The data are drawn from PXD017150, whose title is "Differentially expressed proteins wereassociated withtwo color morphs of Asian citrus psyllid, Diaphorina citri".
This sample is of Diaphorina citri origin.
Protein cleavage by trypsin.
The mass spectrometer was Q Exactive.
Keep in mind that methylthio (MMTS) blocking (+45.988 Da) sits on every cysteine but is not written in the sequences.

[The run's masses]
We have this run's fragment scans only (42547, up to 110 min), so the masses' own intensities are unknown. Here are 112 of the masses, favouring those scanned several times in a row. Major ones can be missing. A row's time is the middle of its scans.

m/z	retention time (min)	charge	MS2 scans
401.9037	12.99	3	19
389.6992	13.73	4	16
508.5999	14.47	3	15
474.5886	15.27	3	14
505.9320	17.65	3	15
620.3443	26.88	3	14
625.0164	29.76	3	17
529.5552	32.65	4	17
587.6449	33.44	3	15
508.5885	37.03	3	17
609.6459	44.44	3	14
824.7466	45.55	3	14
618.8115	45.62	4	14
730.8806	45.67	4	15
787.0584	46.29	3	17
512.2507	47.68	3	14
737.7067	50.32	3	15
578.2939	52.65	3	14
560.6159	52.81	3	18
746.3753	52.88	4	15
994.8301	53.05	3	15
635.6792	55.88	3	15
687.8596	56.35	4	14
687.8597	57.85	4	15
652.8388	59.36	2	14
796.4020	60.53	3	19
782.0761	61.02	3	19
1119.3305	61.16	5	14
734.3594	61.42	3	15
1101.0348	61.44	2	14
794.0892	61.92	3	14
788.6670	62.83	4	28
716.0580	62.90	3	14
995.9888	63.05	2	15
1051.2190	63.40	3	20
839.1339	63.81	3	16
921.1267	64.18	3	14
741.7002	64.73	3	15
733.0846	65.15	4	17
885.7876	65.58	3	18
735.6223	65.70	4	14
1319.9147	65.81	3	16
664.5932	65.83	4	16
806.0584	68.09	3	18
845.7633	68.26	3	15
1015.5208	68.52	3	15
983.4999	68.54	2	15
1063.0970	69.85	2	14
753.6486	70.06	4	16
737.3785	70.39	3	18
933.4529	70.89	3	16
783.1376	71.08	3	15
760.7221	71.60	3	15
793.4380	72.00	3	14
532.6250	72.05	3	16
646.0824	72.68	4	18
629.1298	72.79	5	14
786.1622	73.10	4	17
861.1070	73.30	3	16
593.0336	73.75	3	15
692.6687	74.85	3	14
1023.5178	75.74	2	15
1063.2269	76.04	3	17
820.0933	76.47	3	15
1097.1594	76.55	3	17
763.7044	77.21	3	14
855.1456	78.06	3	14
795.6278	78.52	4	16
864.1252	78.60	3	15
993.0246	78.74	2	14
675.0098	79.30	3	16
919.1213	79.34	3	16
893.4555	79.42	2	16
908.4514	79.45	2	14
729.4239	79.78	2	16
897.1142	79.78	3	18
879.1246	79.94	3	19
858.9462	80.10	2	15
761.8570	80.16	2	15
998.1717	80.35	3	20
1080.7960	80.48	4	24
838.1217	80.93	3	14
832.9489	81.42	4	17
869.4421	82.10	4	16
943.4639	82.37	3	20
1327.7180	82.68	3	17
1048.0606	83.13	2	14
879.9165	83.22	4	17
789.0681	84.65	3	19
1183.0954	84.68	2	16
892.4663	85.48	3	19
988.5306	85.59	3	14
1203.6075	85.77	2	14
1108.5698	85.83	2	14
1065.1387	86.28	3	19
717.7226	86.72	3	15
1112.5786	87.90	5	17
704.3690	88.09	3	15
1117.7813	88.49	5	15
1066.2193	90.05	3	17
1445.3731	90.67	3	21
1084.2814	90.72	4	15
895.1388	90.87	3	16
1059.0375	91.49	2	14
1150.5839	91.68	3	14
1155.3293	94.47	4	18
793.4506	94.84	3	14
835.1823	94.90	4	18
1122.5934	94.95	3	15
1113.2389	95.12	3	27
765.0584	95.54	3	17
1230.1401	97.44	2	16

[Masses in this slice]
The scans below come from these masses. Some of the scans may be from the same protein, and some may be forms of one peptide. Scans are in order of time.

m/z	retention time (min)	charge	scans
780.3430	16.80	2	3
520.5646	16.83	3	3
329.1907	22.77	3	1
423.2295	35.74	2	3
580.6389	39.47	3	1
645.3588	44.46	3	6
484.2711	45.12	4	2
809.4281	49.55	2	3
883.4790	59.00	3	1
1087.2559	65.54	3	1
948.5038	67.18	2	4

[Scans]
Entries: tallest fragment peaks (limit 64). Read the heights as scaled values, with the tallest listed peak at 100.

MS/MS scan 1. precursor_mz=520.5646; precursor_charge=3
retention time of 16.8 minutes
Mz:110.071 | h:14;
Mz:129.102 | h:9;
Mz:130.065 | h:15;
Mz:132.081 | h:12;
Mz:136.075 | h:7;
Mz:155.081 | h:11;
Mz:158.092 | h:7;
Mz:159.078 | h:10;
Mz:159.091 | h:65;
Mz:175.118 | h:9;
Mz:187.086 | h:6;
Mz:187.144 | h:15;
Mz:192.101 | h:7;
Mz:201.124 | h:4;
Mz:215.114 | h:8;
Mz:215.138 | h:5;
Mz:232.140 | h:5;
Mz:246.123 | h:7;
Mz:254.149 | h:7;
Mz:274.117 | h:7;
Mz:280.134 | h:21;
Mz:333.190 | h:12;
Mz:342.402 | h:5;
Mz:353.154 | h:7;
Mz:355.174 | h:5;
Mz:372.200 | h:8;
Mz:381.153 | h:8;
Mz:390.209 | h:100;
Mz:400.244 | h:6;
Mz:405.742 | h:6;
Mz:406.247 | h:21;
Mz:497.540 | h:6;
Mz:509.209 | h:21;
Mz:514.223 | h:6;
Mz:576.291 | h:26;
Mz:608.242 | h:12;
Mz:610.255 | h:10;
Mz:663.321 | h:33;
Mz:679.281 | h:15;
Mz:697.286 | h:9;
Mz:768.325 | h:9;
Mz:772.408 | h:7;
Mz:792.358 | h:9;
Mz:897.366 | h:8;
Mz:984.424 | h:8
Proposed peptide: DAGHQTSAESWGTGR (very high, 99%)
From: 60S ribosomal protein L4-B-like (LOC103520095, A0A3Q0JK01)
Fragment ions: 110.071 imm(H); 158.092 y1-NH3+; 159.078 a2+; 159.091 imm(W); 175.118 y1+; 215.114 y2-NH3+; 232.140 y2+; 246.123 internal SW-CO; 274.117 internal SW; 280.134 y5-NH3++; 333.190 y3+; 353.154 a4+; 372.200 y4-H2O+; 381.153 b4+; 390.209 y4+; 509.209 b5+; 576.291 y5+; 610.255 b6+; 663.321 y6+; 679.281 b7-H2O+; 697.286 b7+; 768.325 b8+; 792.358 y7+; 897.366 b9+

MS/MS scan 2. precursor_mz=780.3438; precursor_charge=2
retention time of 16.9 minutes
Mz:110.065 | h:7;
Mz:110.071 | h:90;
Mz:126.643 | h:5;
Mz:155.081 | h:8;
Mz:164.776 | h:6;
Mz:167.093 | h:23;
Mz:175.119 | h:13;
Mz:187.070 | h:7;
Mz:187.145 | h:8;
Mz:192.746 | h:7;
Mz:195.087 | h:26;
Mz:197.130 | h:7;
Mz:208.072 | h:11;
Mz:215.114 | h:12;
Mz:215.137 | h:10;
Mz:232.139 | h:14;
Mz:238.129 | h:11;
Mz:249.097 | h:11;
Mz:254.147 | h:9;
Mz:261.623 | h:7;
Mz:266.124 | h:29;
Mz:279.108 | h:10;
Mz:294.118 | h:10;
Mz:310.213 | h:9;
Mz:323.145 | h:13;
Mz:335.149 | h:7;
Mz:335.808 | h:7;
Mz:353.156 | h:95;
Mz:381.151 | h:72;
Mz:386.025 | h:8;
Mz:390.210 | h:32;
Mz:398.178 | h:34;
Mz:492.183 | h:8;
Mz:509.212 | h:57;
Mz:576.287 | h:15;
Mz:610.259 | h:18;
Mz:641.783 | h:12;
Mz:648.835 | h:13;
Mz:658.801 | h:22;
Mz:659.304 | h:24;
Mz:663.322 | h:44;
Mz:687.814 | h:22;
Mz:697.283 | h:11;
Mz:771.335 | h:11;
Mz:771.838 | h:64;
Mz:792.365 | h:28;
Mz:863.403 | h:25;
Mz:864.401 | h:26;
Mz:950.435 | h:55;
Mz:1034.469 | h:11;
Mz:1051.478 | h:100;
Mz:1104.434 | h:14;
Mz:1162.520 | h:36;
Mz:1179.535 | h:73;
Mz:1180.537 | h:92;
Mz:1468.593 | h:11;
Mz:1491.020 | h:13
Same neutral mass as scan 1, in a different charge state and at about the same time. The peaks in common include that scan's b6+, b7+, y1+, y2+, y4+, y5+, y6+ and y7+.
Proposed peptide: DAGHQTSAESWGTGR (very high, 99%)
From: 60S ribosomal protein L4-B-like (LOC103520095, A0A3Q0JK01)
Fragment ions: 110.071 imm(H); 167.093 internal GH-CO; 175.119 y1+; 187.070 b2+; 195.087 internal GH; 215.114 y2-NH3+; 232.139 y2+; 238.129 internal HQ-CO; 266.124 internal HQ; 323.145 internal GHQ; 353.156 a4+; 381.151 b4+; 390.210 y4+; 492.183 b5-NH3+; 509.212 b5+; 576.287 y5+; 610.259 b6+; 658.801 y12++; 659.304 y12++ isotope; 663.322 y6+; 697.283 b7+; 771.335 p-H2O++; 771.838 p-NH3++; 792.365 y7+; 863.403 y8+; 864.401 y8+ isotope; 950.435 y9+; 1034.469 y10-NH3+; 1051.478 y10+; 1162.520 y11-NH3+; 1179.535 y11+; 1180.537 y11+ isotope

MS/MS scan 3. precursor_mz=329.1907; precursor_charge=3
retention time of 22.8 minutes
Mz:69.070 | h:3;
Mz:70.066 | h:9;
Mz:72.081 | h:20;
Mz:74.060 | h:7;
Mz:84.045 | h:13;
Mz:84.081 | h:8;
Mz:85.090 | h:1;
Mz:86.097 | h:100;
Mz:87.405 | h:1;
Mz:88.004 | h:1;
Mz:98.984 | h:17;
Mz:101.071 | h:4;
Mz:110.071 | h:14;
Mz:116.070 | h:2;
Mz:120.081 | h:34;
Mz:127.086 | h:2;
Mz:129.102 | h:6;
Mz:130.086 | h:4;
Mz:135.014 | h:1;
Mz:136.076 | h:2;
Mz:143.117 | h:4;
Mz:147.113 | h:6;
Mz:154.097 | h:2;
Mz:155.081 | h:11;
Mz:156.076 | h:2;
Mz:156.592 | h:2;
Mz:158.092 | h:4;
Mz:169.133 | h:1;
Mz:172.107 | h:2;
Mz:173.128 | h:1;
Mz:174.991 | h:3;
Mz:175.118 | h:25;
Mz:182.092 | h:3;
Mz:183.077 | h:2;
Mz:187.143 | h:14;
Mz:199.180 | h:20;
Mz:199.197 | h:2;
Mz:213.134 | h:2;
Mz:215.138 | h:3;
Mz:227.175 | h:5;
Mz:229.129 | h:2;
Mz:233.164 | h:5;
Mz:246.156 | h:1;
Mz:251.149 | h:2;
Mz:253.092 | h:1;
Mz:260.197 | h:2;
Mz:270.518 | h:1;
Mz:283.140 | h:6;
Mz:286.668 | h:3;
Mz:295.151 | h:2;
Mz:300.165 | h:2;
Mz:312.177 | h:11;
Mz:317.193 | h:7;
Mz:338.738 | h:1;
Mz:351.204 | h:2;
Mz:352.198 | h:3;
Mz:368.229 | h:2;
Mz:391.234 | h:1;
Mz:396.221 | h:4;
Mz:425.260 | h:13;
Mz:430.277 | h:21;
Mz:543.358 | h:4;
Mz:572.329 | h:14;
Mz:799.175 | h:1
Proposed peptide: QATIFLHR (very high, 98%)
From: 60S ribosomal protein L4-B-like (LOC103520095, A0A3Q0JK01)
Fragment ions: 74.060 imm(T); 84.045 imm(Q-NH3); 86.097 imm(L/I); 101.071 a1+; 110.071 imm(H); 120.081 imm(F); 156.592 y2++; 158.092 y1-NH3+; 172.107 a2+; 175.118 y1+; 182.092 b2-H2O+; 183.077 b2-NH3+; 187.143 internal TI-CO; 213.134 y3++; 215.138 internal TI; 251.149 internal LH; 283.140 b3-H2O+; 286.668 y4++; 295.151 y2-NH3+; 312.177 y2+; 396.221 b4-H2O+; 425.260 y3+; 572.329 y4+

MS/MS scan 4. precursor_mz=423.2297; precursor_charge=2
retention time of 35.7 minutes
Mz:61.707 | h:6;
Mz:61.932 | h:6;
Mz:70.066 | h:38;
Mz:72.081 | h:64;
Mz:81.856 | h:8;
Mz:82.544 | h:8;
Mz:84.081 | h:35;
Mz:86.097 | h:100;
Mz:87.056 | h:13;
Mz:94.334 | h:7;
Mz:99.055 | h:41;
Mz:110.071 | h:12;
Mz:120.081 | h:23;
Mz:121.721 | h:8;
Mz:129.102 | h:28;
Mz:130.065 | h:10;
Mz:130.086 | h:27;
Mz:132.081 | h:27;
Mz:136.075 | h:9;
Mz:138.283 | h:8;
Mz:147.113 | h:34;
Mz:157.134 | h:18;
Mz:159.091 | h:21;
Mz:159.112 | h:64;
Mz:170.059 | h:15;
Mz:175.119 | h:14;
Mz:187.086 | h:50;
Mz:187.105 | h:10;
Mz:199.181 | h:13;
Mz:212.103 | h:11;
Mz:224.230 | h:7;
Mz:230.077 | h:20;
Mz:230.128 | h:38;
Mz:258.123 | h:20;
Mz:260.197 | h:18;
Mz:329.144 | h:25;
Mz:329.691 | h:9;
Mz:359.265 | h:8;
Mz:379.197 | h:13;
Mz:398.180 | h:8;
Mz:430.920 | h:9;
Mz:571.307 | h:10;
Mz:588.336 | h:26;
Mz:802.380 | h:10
Proposed peptide: AWNDVLK (high, 95%)
From: 60S ribosomal protein L4-B-like (LOC103520095, A0A3Q0JK01)
Fragment ions: 72.081 imm(V); 84.081 imm(K-NH3); 86.097 imm(L/I); 87.056 imm(N); 129.102 y1-H2O+; 130.086 y1-NH3+; 147.113 y1+; 159.091 imm(W); 230.128 a2+; 258.123 b2+; 260.197 y2+; 329.144 internal NDV; 359.265 y3+; 379.197 y6-NH3++; 571.307 y5-NH3+; 588.336 y5+

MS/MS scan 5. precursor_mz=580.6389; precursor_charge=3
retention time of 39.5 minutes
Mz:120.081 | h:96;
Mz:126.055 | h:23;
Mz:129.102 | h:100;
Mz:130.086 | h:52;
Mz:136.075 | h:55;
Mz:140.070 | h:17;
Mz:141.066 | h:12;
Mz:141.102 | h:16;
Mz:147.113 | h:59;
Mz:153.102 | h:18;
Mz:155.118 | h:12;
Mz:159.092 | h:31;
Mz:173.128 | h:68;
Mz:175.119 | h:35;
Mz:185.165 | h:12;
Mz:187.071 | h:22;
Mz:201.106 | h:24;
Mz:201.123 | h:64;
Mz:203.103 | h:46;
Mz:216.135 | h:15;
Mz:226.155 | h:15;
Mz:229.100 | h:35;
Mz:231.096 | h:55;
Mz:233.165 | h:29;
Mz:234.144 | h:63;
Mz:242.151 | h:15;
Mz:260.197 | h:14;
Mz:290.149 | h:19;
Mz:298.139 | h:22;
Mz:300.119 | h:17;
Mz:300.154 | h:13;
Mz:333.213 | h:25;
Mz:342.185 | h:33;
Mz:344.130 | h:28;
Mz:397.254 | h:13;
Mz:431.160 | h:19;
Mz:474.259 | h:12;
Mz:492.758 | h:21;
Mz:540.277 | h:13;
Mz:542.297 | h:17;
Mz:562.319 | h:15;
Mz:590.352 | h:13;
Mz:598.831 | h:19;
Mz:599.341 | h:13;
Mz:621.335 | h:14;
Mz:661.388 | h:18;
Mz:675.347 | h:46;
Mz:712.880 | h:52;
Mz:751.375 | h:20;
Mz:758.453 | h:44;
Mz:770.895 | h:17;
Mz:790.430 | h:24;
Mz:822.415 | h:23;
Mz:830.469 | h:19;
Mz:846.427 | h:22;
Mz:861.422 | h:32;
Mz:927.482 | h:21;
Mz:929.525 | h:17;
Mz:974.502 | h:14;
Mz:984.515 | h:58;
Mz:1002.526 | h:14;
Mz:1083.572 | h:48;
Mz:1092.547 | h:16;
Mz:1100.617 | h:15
Proposed peptide: LSDPMIVGHEASGIVSK (very high, 99%)
From: Sorbitol dehydrogenase (LOC103507759, A0A3Q0IQ33)
Fragment ions: 129.102 y1-H2O+; 130.086 y1-NH3+; 147.113 y1+; 173.128 a2+; 201.123 b2+; 216.135 y2-H2O+; 234.144 y2+; 298.139 b3-H2O+; 300.119 internal SDP; 333.213 y3+; 342.185 internal PMI; 344.130 internal DPM; 431.160 internal SDPM; 492.758 y10++; 542.297 y11++; 590.352 y6+; 598.831 y12++; 661.388 y7+; 712.880 y14++; 790.430 y8+; 927.482 y9+; 984.515 y10+; 1083.572 y11+

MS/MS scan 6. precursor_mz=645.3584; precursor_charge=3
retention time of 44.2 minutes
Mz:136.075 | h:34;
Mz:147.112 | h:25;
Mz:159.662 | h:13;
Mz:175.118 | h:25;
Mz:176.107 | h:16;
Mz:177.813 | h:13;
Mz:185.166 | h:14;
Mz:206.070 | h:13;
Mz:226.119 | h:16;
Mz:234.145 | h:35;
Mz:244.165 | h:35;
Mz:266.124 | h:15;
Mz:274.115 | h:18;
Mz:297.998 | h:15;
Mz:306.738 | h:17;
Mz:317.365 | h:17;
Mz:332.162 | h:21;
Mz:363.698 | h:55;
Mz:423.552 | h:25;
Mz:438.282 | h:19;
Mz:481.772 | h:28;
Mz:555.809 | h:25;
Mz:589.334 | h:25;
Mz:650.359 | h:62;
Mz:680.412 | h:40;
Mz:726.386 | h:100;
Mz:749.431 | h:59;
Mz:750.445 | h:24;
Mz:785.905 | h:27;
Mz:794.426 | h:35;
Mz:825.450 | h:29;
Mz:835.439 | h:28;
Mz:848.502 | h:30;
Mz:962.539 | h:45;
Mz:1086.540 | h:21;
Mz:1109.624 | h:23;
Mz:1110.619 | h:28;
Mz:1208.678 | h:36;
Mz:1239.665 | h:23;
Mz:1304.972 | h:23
Proposed peptide: APIRPDVVNFVHQNLSK (very high, 99%)
From: 60S ribosomal protein L4-B-like (LOC103520095, A0A3Q0JK01)
Fragment ions: 147.112 y1+; 234.145 y2+; 266.124 internal HQ; 363.698 y6++; 438.282 b4+; 481.772 b9++; 589.334 y5+; 650.359 b6+; 726.386 y6+; 749.431 b7+; 785.905 b14-NH3++; 794.426 b14++; 825.450 y7+; 848.502 b8+; 962.539 b9+; 1109.624 b10+; 1110.619 b10+ isotope; 1208.678 b11+

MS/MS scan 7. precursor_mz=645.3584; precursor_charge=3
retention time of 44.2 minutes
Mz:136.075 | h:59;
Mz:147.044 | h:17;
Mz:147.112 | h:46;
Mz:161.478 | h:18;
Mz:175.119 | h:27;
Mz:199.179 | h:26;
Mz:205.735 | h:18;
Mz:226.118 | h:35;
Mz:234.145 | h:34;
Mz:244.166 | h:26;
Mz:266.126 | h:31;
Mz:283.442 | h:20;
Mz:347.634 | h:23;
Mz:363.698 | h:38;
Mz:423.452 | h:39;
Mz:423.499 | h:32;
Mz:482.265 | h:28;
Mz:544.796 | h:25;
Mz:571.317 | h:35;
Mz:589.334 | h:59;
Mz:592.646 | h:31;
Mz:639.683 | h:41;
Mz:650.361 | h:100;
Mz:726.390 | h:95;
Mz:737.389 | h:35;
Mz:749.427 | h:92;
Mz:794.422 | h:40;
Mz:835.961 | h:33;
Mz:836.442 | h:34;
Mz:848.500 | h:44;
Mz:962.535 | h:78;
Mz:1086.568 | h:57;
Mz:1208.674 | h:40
The same precursor as scan 6 and at about the same time. The peaks in common include scan 6's b9+, b11+, b14++, y1+, y2+, y5+, y6+ and y6++.
Proposed peptide: APIRPDVVNFVHQNLSK (very high, 99%)
From: 60S ribosomal protein L4-B-like (LOC103520095, A0A3Q0JK01)
Fragment ions: 147.112 y1+; 234.145 y2+; 266.126 internal HQ; 363.698 y6++; 571.317 y5-H2O+; 589.334 y5+; 639.683 p-NH3+++; 650.361 b6+; 726.390 y6+; 749.427 b7+; 794.422 b14++; 848.500 b8+; 962.535 b9+; 1086.568 y9+; 1208.674 b11+

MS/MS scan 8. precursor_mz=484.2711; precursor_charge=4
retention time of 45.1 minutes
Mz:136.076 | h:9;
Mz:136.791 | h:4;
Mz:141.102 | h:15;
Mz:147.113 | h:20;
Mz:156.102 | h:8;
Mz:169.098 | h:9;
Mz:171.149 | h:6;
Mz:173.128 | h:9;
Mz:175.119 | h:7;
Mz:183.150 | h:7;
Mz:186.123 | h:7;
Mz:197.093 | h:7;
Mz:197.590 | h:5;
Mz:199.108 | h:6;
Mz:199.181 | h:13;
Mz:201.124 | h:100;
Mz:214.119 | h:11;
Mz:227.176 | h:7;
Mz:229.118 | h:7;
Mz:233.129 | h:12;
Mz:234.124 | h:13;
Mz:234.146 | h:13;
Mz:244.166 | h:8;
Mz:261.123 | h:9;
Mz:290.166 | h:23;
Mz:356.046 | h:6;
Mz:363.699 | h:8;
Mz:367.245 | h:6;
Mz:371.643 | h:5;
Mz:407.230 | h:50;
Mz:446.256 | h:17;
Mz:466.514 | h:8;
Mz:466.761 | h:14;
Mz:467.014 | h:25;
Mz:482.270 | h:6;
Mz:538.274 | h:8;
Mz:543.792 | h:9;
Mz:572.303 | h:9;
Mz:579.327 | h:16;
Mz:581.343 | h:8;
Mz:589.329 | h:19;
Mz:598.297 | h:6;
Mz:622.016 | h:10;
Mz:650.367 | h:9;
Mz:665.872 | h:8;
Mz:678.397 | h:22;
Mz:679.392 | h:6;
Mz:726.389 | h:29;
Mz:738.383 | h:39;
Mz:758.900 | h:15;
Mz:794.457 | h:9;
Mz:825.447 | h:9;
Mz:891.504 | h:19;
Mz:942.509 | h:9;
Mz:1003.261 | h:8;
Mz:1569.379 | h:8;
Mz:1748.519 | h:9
The same neutral mass as scan 6, at another charge. Recurring here: that scan's b6+, y1+, y2+, y5+, y6+, y6++ and y7+.
Proposed peptide: APIRPDVVNFVHQNLSK (very high, 99%)
From: 60S ribosomal protein L4-B-like (LOC103520095, A0A3Q0JK01)
Fragment ions: 141.102 a2+; 147.113 y1+; 169.098 b2+; 234.146 y2+; 363.699 y6++; 466.514 y16++++; 466.761 y16++++ isotope; 467.014 y16++++ 2nd isotope; 543.792 y9++; 572.303 y5-NH3+; 589.329 y5+; 650.367 b6+; 726.389 y6+; 825.447 y7+

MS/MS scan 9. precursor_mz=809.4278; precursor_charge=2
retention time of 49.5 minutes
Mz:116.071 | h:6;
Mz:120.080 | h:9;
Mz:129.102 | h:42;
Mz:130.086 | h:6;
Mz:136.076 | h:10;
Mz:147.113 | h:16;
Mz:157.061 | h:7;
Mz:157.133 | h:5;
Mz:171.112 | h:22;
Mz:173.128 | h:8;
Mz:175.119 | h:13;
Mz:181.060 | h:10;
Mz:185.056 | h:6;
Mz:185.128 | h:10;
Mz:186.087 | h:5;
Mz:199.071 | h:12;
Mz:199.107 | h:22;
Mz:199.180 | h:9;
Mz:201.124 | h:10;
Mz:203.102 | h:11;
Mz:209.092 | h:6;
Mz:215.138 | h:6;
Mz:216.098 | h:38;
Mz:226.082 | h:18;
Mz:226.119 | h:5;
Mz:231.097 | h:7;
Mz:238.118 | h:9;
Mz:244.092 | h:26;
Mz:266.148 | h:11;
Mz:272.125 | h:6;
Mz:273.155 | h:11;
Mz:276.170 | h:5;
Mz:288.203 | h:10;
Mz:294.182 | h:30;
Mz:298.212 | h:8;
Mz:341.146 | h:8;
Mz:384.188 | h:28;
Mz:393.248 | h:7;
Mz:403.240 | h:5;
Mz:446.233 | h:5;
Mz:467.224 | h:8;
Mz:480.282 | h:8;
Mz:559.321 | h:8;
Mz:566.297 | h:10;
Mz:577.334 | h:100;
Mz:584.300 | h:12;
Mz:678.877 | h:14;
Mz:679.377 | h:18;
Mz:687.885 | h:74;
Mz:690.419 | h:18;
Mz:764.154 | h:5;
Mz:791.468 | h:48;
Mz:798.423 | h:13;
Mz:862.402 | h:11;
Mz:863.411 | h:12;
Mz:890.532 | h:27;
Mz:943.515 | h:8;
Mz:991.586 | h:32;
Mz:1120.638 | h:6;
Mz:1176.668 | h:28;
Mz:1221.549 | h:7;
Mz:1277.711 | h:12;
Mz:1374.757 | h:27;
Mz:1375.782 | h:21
Proposed peptide: NEPTGQTVTLPSVFK (very high, 99%)
From: 60S ribosomal protein L4-B-like (LOC103520095, A0A3Q0JK01)
Fragment ions: 120.080 imm(F); 129.102 y1-H2O+; 130.086 y1-NH3+; 147.113 y1+; 171.112 internal PT-CO; 173.128 internal TV-CO; 186.087 internal GQ; 199.107 internal PT; 201.124 internal TV; 215.138 internal TL; 216.098 a2+; 226.082 b2-H2O+; 244.092 b2+; 276.170 y2-H2O+; 294.182 y2+; 341.146 b3+; 384.188 internal PTGQ; 393.248 y3+; 480.282 y4+; 559.321 y5-H2O+; 577.334 y5+; 678.877 y13-H2O++; 679.377 y13-NH3++; 687.885 y13++; 690.419 y6+; 791.468 y7+; 890.532 y8+; 991.586 y9+; 1176.668 y11+; 1277.711 y12+; 1374.757 y13+

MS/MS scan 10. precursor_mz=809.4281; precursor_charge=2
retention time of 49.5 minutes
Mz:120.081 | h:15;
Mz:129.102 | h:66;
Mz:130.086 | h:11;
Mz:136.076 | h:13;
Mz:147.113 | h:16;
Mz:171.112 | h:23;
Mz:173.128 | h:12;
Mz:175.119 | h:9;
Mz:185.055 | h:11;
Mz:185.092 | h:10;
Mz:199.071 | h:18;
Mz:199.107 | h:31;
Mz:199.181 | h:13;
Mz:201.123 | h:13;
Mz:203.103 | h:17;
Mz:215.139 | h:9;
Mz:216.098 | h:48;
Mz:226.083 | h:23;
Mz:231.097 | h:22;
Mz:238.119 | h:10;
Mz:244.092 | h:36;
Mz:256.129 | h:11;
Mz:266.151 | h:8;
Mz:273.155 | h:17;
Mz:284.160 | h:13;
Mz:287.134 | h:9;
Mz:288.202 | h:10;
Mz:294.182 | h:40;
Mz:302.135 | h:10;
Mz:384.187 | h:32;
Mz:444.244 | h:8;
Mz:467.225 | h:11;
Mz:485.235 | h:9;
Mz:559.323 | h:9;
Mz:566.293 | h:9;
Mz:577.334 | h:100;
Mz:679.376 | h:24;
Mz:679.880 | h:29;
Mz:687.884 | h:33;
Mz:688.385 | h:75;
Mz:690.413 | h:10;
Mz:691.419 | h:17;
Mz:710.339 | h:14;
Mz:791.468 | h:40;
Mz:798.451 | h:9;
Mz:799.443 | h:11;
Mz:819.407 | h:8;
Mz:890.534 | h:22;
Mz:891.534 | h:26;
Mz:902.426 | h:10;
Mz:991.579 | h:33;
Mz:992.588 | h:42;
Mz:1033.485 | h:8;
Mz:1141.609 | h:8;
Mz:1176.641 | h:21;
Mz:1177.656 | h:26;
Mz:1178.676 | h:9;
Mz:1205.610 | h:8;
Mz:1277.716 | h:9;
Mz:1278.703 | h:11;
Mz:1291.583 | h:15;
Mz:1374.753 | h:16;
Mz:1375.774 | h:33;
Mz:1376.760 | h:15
The same precursor as scan 9 and at about the same time. Recurring here: that scan's y5+, y6+, y7+, y8+, y9+, y12+, y13+ and y13++.
Proposed peptide: NEPTGQTVTLPSVFK (very high, 99%)
From: 60S ribosomal protein L4-B-like (LOC103520095, A0A3Q0JK01)
Fragment ions: 120.081 imm(F); 129.102 y1-H2O+; 130.086 y1-NH3+; 147.113 y1+; 216.098 a2+; 226.083 b2-H2O+; 238.119 internal PTG-H2O; 244.092 b2+; 256.129 internal PTG; 266.151 internal PSV-H2O; 284.160 internal PSV; 287.134 internal TGQ; 294.182 y2+; 384.187 internal PTGQ; 485.235 internal PTGQT; 559.323 y5-H2O+; 577.334 y5+; 679.376 y13-NH3++; 679.880 y13-NH3++ isotope; 687.884 y13++; 690.413 y6+; 791.468 y7+; 890.534 y8+; 991.579 y9+; 1277.716 y12+; 1374.753 y13+

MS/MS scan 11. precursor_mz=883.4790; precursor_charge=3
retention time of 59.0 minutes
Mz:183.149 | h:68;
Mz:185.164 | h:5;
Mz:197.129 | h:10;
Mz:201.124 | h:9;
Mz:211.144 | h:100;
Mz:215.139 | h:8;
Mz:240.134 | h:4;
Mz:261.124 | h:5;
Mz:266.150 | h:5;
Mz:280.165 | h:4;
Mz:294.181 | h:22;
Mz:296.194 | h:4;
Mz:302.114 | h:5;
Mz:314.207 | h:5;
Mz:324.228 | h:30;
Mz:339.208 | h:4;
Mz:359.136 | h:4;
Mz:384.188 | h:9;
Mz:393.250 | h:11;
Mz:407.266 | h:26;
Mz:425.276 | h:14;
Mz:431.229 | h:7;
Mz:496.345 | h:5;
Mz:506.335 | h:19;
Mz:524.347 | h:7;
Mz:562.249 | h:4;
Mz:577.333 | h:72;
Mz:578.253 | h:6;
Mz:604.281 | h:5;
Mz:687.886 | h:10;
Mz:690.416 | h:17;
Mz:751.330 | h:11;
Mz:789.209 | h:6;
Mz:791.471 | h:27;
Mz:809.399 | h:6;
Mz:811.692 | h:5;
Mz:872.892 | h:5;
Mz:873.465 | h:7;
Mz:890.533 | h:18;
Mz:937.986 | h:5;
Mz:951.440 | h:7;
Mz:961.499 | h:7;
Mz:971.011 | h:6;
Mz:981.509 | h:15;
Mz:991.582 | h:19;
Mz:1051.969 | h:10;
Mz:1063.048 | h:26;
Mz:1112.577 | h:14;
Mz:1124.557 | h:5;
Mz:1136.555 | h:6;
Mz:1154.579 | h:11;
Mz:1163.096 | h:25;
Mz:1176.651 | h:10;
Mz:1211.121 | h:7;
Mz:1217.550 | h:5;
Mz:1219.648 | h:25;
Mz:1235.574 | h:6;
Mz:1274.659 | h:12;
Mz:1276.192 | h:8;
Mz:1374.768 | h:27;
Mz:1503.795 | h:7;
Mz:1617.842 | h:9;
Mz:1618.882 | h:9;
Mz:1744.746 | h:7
Relative to scan 10, the neutral mass is about 1030.57 Da heavier. The peaks in common include that scan's y2+, y5+, y6+, y7+, y8+, y9+, y13+ and y13++. Moved by the same mass: scan 10's b2+ to 1274.659 (b11+ here).
Proposed peptide: PLITVYSEKNEPTGQTVTLPSVFK (very high, 99%)
From: 60S ribosomal protein L4-B-like (LOC103520095, A0A3Q0JK01)
Fragment ions: 183.149 a2+; 197.129 y3++; 201.124 internal TV; 211.144 b2+; 215.139 internal IT; 280.165 y5-H2O++; 294.181 y2+; 296.194 internal ITV-H2O; 314.207 internal ITV; 324.228 b3+; 384.188 internal PTGQ; 393.250 y3+; 407.266 b4-H2O+; 425.276 b4+; 431.229 internal PSVF; 506.335 b5-H2O+; 524.347 b5+; 577.333 y5+; 687.886 y13++; 690.416 y6+; 791.471 y7+; 873.465 y16++; 890.533 y8+; 937.986 y17++; 971.011 b18-H2O++; 981.509 y18++; 991.582 y9+; 1063.048 y19++; 1112.577 y20++; 1154.579 y21-NH3++; 1163.096 y21++; 1176.651 y11+; 1211.121 y22-NH3++; 1219.648 y22++; 1274.659 b11+; 1276.192 y23++; 1374.768 y13+; 1503.795 y14+; 1617.842 y15+

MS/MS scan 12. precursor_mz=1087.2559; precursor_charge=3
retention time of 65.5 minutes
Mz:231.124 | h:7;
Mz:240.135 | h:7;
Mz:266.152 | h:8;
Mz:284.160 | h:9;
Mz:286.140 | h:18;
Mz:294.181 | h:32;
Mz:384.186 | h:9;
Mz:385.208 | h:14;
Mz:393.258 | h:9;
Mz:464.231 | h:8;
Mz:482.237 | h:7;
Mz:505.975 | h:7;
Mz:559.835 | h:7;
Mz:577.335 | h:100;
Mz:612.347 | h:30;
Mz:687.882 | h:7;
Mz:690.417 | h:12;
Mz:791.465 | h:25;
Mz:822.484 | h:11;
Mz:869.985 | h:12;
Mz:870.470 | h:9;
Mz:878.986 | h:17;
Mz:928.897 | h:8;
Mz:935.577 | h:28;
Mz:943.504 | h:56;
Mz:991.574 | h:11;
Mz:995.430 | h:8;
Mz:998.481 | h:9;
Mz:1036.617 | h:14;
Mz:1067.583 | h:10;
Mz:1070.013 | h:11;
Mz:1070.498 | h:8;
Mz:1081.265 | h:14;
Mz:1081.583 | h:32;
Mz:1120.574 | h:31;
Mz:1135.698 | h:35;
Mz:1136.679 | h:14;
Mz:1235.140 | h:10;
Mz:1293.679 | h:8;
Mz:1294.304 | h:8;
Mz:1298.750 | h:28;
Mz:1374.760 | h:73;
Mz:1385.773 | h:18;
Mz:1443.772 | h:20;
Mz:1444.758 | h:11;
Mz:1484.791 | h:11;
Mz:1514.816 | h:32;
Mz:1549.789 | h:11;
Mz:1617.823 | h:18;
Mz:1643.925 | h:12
Relative to scan 11, the neutral mass is about 611.33 Da heavier. The peaks in common include scan 11's y2+, y5+, y6+, y7+, y9+, y13+, y13++ and y15+. Shifted by that mass: scan 11's b2+ to 822.484 (b8+ here), b3+ to 935.577 (b9+ here), b4+ to 1036.617 (b10+ here), b5+ to 1135.698 (b11+ here).
Proposed peptide: (+42.01)-SVGVARPLITVYSEKNEPTGQTVTLPSVFK (very high, 99%)
From: 60S ribosomal protein L4-B-like (LOC103520095, A0A3Q0JK01)
Fragment ions: 266.152 internal PSV-H2O; 284.160 internal PSV; 286.140 b3+; 294.181 y2+; 384.186 internal PTGQ; 385.208 b4+; 559.835 b11-NH3++; 577.335 y5+; 612.347 b6+; 687.882 y13++; 690.417 y6+; 791.465 y7+; 822.484 b8+; 869.985 b16-H2O++; 870.470 b16-NH3++; 878.986 b16++; 935.577 b9+; 943.504 b17++; 991.574 y9+; 1036.617 b10+; 1081.265 p-H2O+++; 1081.583 p-NH3+++; 1135.698 b11+; 1235.140 b23++; 1298.750 b12+; 1374.760 y13+; 1385.773 b13+; 1514.816 b14+; 1617.823 y15+

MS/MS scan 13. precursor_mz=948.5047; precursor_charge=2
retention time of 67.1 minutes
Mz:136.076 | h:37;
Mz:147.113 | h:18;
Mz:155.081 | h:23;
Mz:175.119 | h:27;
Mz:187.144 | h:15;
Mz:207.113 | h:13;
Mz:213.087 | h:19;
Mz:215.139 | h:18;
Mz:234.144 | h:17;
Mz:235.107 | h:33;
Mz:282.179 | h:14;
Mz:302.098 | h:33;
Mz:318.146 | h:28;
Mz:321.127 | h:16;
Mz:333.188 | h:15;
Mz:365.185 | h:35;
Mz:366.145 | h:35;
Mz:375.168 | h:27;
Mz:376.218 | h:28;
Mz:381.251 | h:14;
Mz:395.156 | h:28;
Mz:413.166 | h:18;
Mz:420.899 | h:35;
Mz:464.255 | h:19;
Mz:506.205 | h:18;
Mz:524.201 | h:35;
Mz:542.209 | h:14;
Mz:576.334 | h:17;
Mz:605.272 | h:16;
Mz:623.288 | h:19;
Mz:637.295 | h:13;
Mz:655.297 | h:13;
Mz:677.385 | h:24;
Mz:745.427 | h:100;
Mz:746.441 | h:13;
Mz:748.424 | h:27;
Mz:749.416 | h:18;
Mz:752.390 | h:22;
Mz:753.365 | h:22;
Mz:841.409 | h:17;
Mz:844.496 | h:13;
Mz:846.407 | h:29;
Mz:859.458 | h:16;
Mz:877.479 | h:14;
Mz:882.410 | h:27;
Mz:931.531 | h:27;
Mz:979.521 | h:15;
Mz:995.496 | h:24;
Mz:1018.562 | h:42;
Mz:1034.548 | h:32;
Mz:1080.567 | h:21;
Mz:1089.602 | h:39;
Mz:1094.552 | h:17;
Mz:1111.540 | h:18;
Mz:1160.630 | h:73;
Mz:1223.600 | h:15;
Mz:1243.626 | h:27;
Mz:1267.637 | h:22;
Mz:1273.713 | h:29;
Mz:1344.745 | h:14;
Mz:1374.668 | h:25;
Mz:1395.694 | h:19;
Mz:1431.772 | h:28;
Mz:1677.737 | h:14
Proposed peptide: YAMVSAIAASSVPALVMSK (very high, 99%)
From: 60S ribosomal protein L4-B-like (LOC103520095, A0A3Q0JK01)
Fragment ions: 136.076 imm(Y); 147.113 y1+; 207.113 a2+; 234.144 y2+; 235.107 b2+; 282.179 internal PAL; 318.146 internal MVS; 365.185 y3+; 366.145 b3+; 381.251 internal VPAL; 464.255 y4+; 605.272 b6-H2O+; 623.288 b6+; 745.427 y7+; 844.496 y8+; 931.531 y9+; 1018.562 y10+; 1089.602 y11+; 1160.630 y12+; 1273.713 y13+; 1344.745 y14+; 1431.772 y15+

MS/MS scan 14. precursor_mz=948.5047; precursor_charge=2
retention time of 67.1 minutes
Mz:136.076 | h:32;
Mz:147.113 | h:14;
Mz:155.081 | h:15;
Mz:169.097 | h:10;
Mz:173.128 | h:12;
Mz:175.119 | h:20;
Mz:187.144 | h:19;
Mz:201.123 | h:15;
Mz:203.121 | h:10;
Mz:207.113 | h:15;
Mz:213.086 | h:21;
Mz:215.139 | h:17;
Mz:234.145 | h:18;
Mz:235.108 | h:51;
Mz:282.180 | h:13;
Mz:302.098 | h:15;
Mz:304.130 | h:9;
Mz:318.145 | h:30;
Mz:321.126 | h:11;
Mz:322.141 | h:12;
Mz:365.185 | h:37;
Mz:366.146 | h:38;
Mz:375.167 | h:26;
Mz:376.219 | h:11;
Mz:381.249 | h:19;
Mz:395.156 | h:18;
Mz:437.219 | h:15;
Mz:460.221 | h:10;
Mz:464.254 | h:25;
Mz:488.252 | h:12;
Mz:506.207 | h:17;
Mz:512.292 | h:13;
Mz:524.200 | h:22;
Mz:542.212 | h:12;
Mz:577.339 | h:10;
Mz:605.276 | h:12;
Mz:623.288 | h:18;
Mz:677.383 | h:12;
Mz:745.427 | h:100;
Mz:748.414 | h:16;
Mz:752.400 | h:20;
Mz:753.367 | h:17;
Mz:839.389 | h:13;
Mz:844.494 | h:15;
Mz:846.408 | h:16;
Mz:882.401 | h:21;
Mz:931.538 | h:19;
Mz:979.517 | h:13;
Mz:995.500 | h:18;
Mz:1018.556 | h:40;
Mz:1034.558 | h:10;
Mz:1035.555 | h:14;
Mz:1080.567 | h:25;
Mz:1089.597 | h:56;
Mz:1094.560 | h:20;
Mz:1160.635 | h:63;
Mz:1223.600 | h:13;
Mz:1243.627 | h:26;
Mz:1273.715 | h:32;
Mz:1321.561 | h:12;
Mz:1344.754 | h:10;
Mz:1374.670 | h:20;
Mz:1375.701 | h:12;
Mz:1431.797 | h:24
The same precursor as scan 13 and at about the same time. Shared peaks include that scan's y8+, y9+, y10+, y11+, y12+, y13+, y14+ and y15+.
Proposed peptide: YAMVSAIAASSVPALVMSK (very high, 99%)
From: 60S ribosomal protein L4-B-like (LOC103520095, A0A3Q0JK01)
Fragment ions: 136.076 imm(Y); 147.113 y1+; 169.097 internal PA; 207.113 a2+; 234.145 y2+; 235.108 b2+; 282.180 internal PAL; 318.145 internal MVS; 365.185 y3+; 366.146 b3+; 381.249 internal VPAL; 464.254 y4+; 512.292 internal PALVM; 577.339 y5+; 605.276 b6-H2O+; 623.288 b6+; 745.427 y7+; 844.494 y8+; 931.538 y9+; 1018.556 y10+; 1089.597 y11+; 1160.635 y12+; 1273.715 y13+; 1344.754 y14+; 1431.797 y15+

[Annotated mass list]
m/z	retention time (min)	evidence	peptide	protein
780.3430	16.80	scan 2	DAGHQTSAESWGTGR	60S ribosomal protein L4-B-like (A0A3Q0JK01)
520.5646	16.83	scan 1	DAGHQTSAESWGTGR	60S ribosomal protein L4-B-like (A0A3Q0JK01)
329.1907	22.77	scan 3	QATIFLHR	60S ribosomal protein L4-B-like (A0A3Q0JK01)
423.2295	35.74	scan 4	AWNDVLK	60S ribosomal protein L4-B-like (A0A3Q0JK01)
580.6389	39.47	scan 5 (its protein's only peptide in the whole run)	LSDPMIVGHEASGIVSK	Sorbitol dehydrogenase (A0A3Q0IQ33) (rests on one peptide)
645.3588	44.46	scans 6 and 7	APIRPDVVNFVHQNLSK	60S ribosomal protein L4-B-like (A0A3Q0JK01)
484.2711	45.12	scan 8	APIRPDVVNFVHQNLSK	60S ribosomal protein L4-B-like (A0A3Q0JK01)
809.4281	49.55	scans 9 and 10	NEPTGQTVTLPSVFK	60S ribosomal protein L4-B-like (A0A3Q0JK01)
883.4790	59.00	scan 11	PLITVYSEKNEPTGQTVTLPSVFK	60S ribosomal protein L4-B-like (A0A3Q0JK01)
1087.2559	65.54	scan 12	(+42.01)-SVGVARPLITVYSEKNEPTGQTVTLPSVFK	60S ribosomal protein L4-B-like (A0A3Q0JK01)
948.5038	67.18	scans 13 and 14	YAMVSAIAASSVPALVMSK	60S ribosomal protein L4-B-like (A0A3Q0JK01)

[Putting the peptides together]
- Scans 1, 2, 3, 4, 6, 7, 8, 9, 10, 11, 12, 13 and 14: 8 peptides of 60S ribosomal protein L4-B-like (LOC103520095, A0A3Q0JK01). These scans cover residues 2-48, 59-73, 124-142, 168-175 and 178-184 of its 257 residues.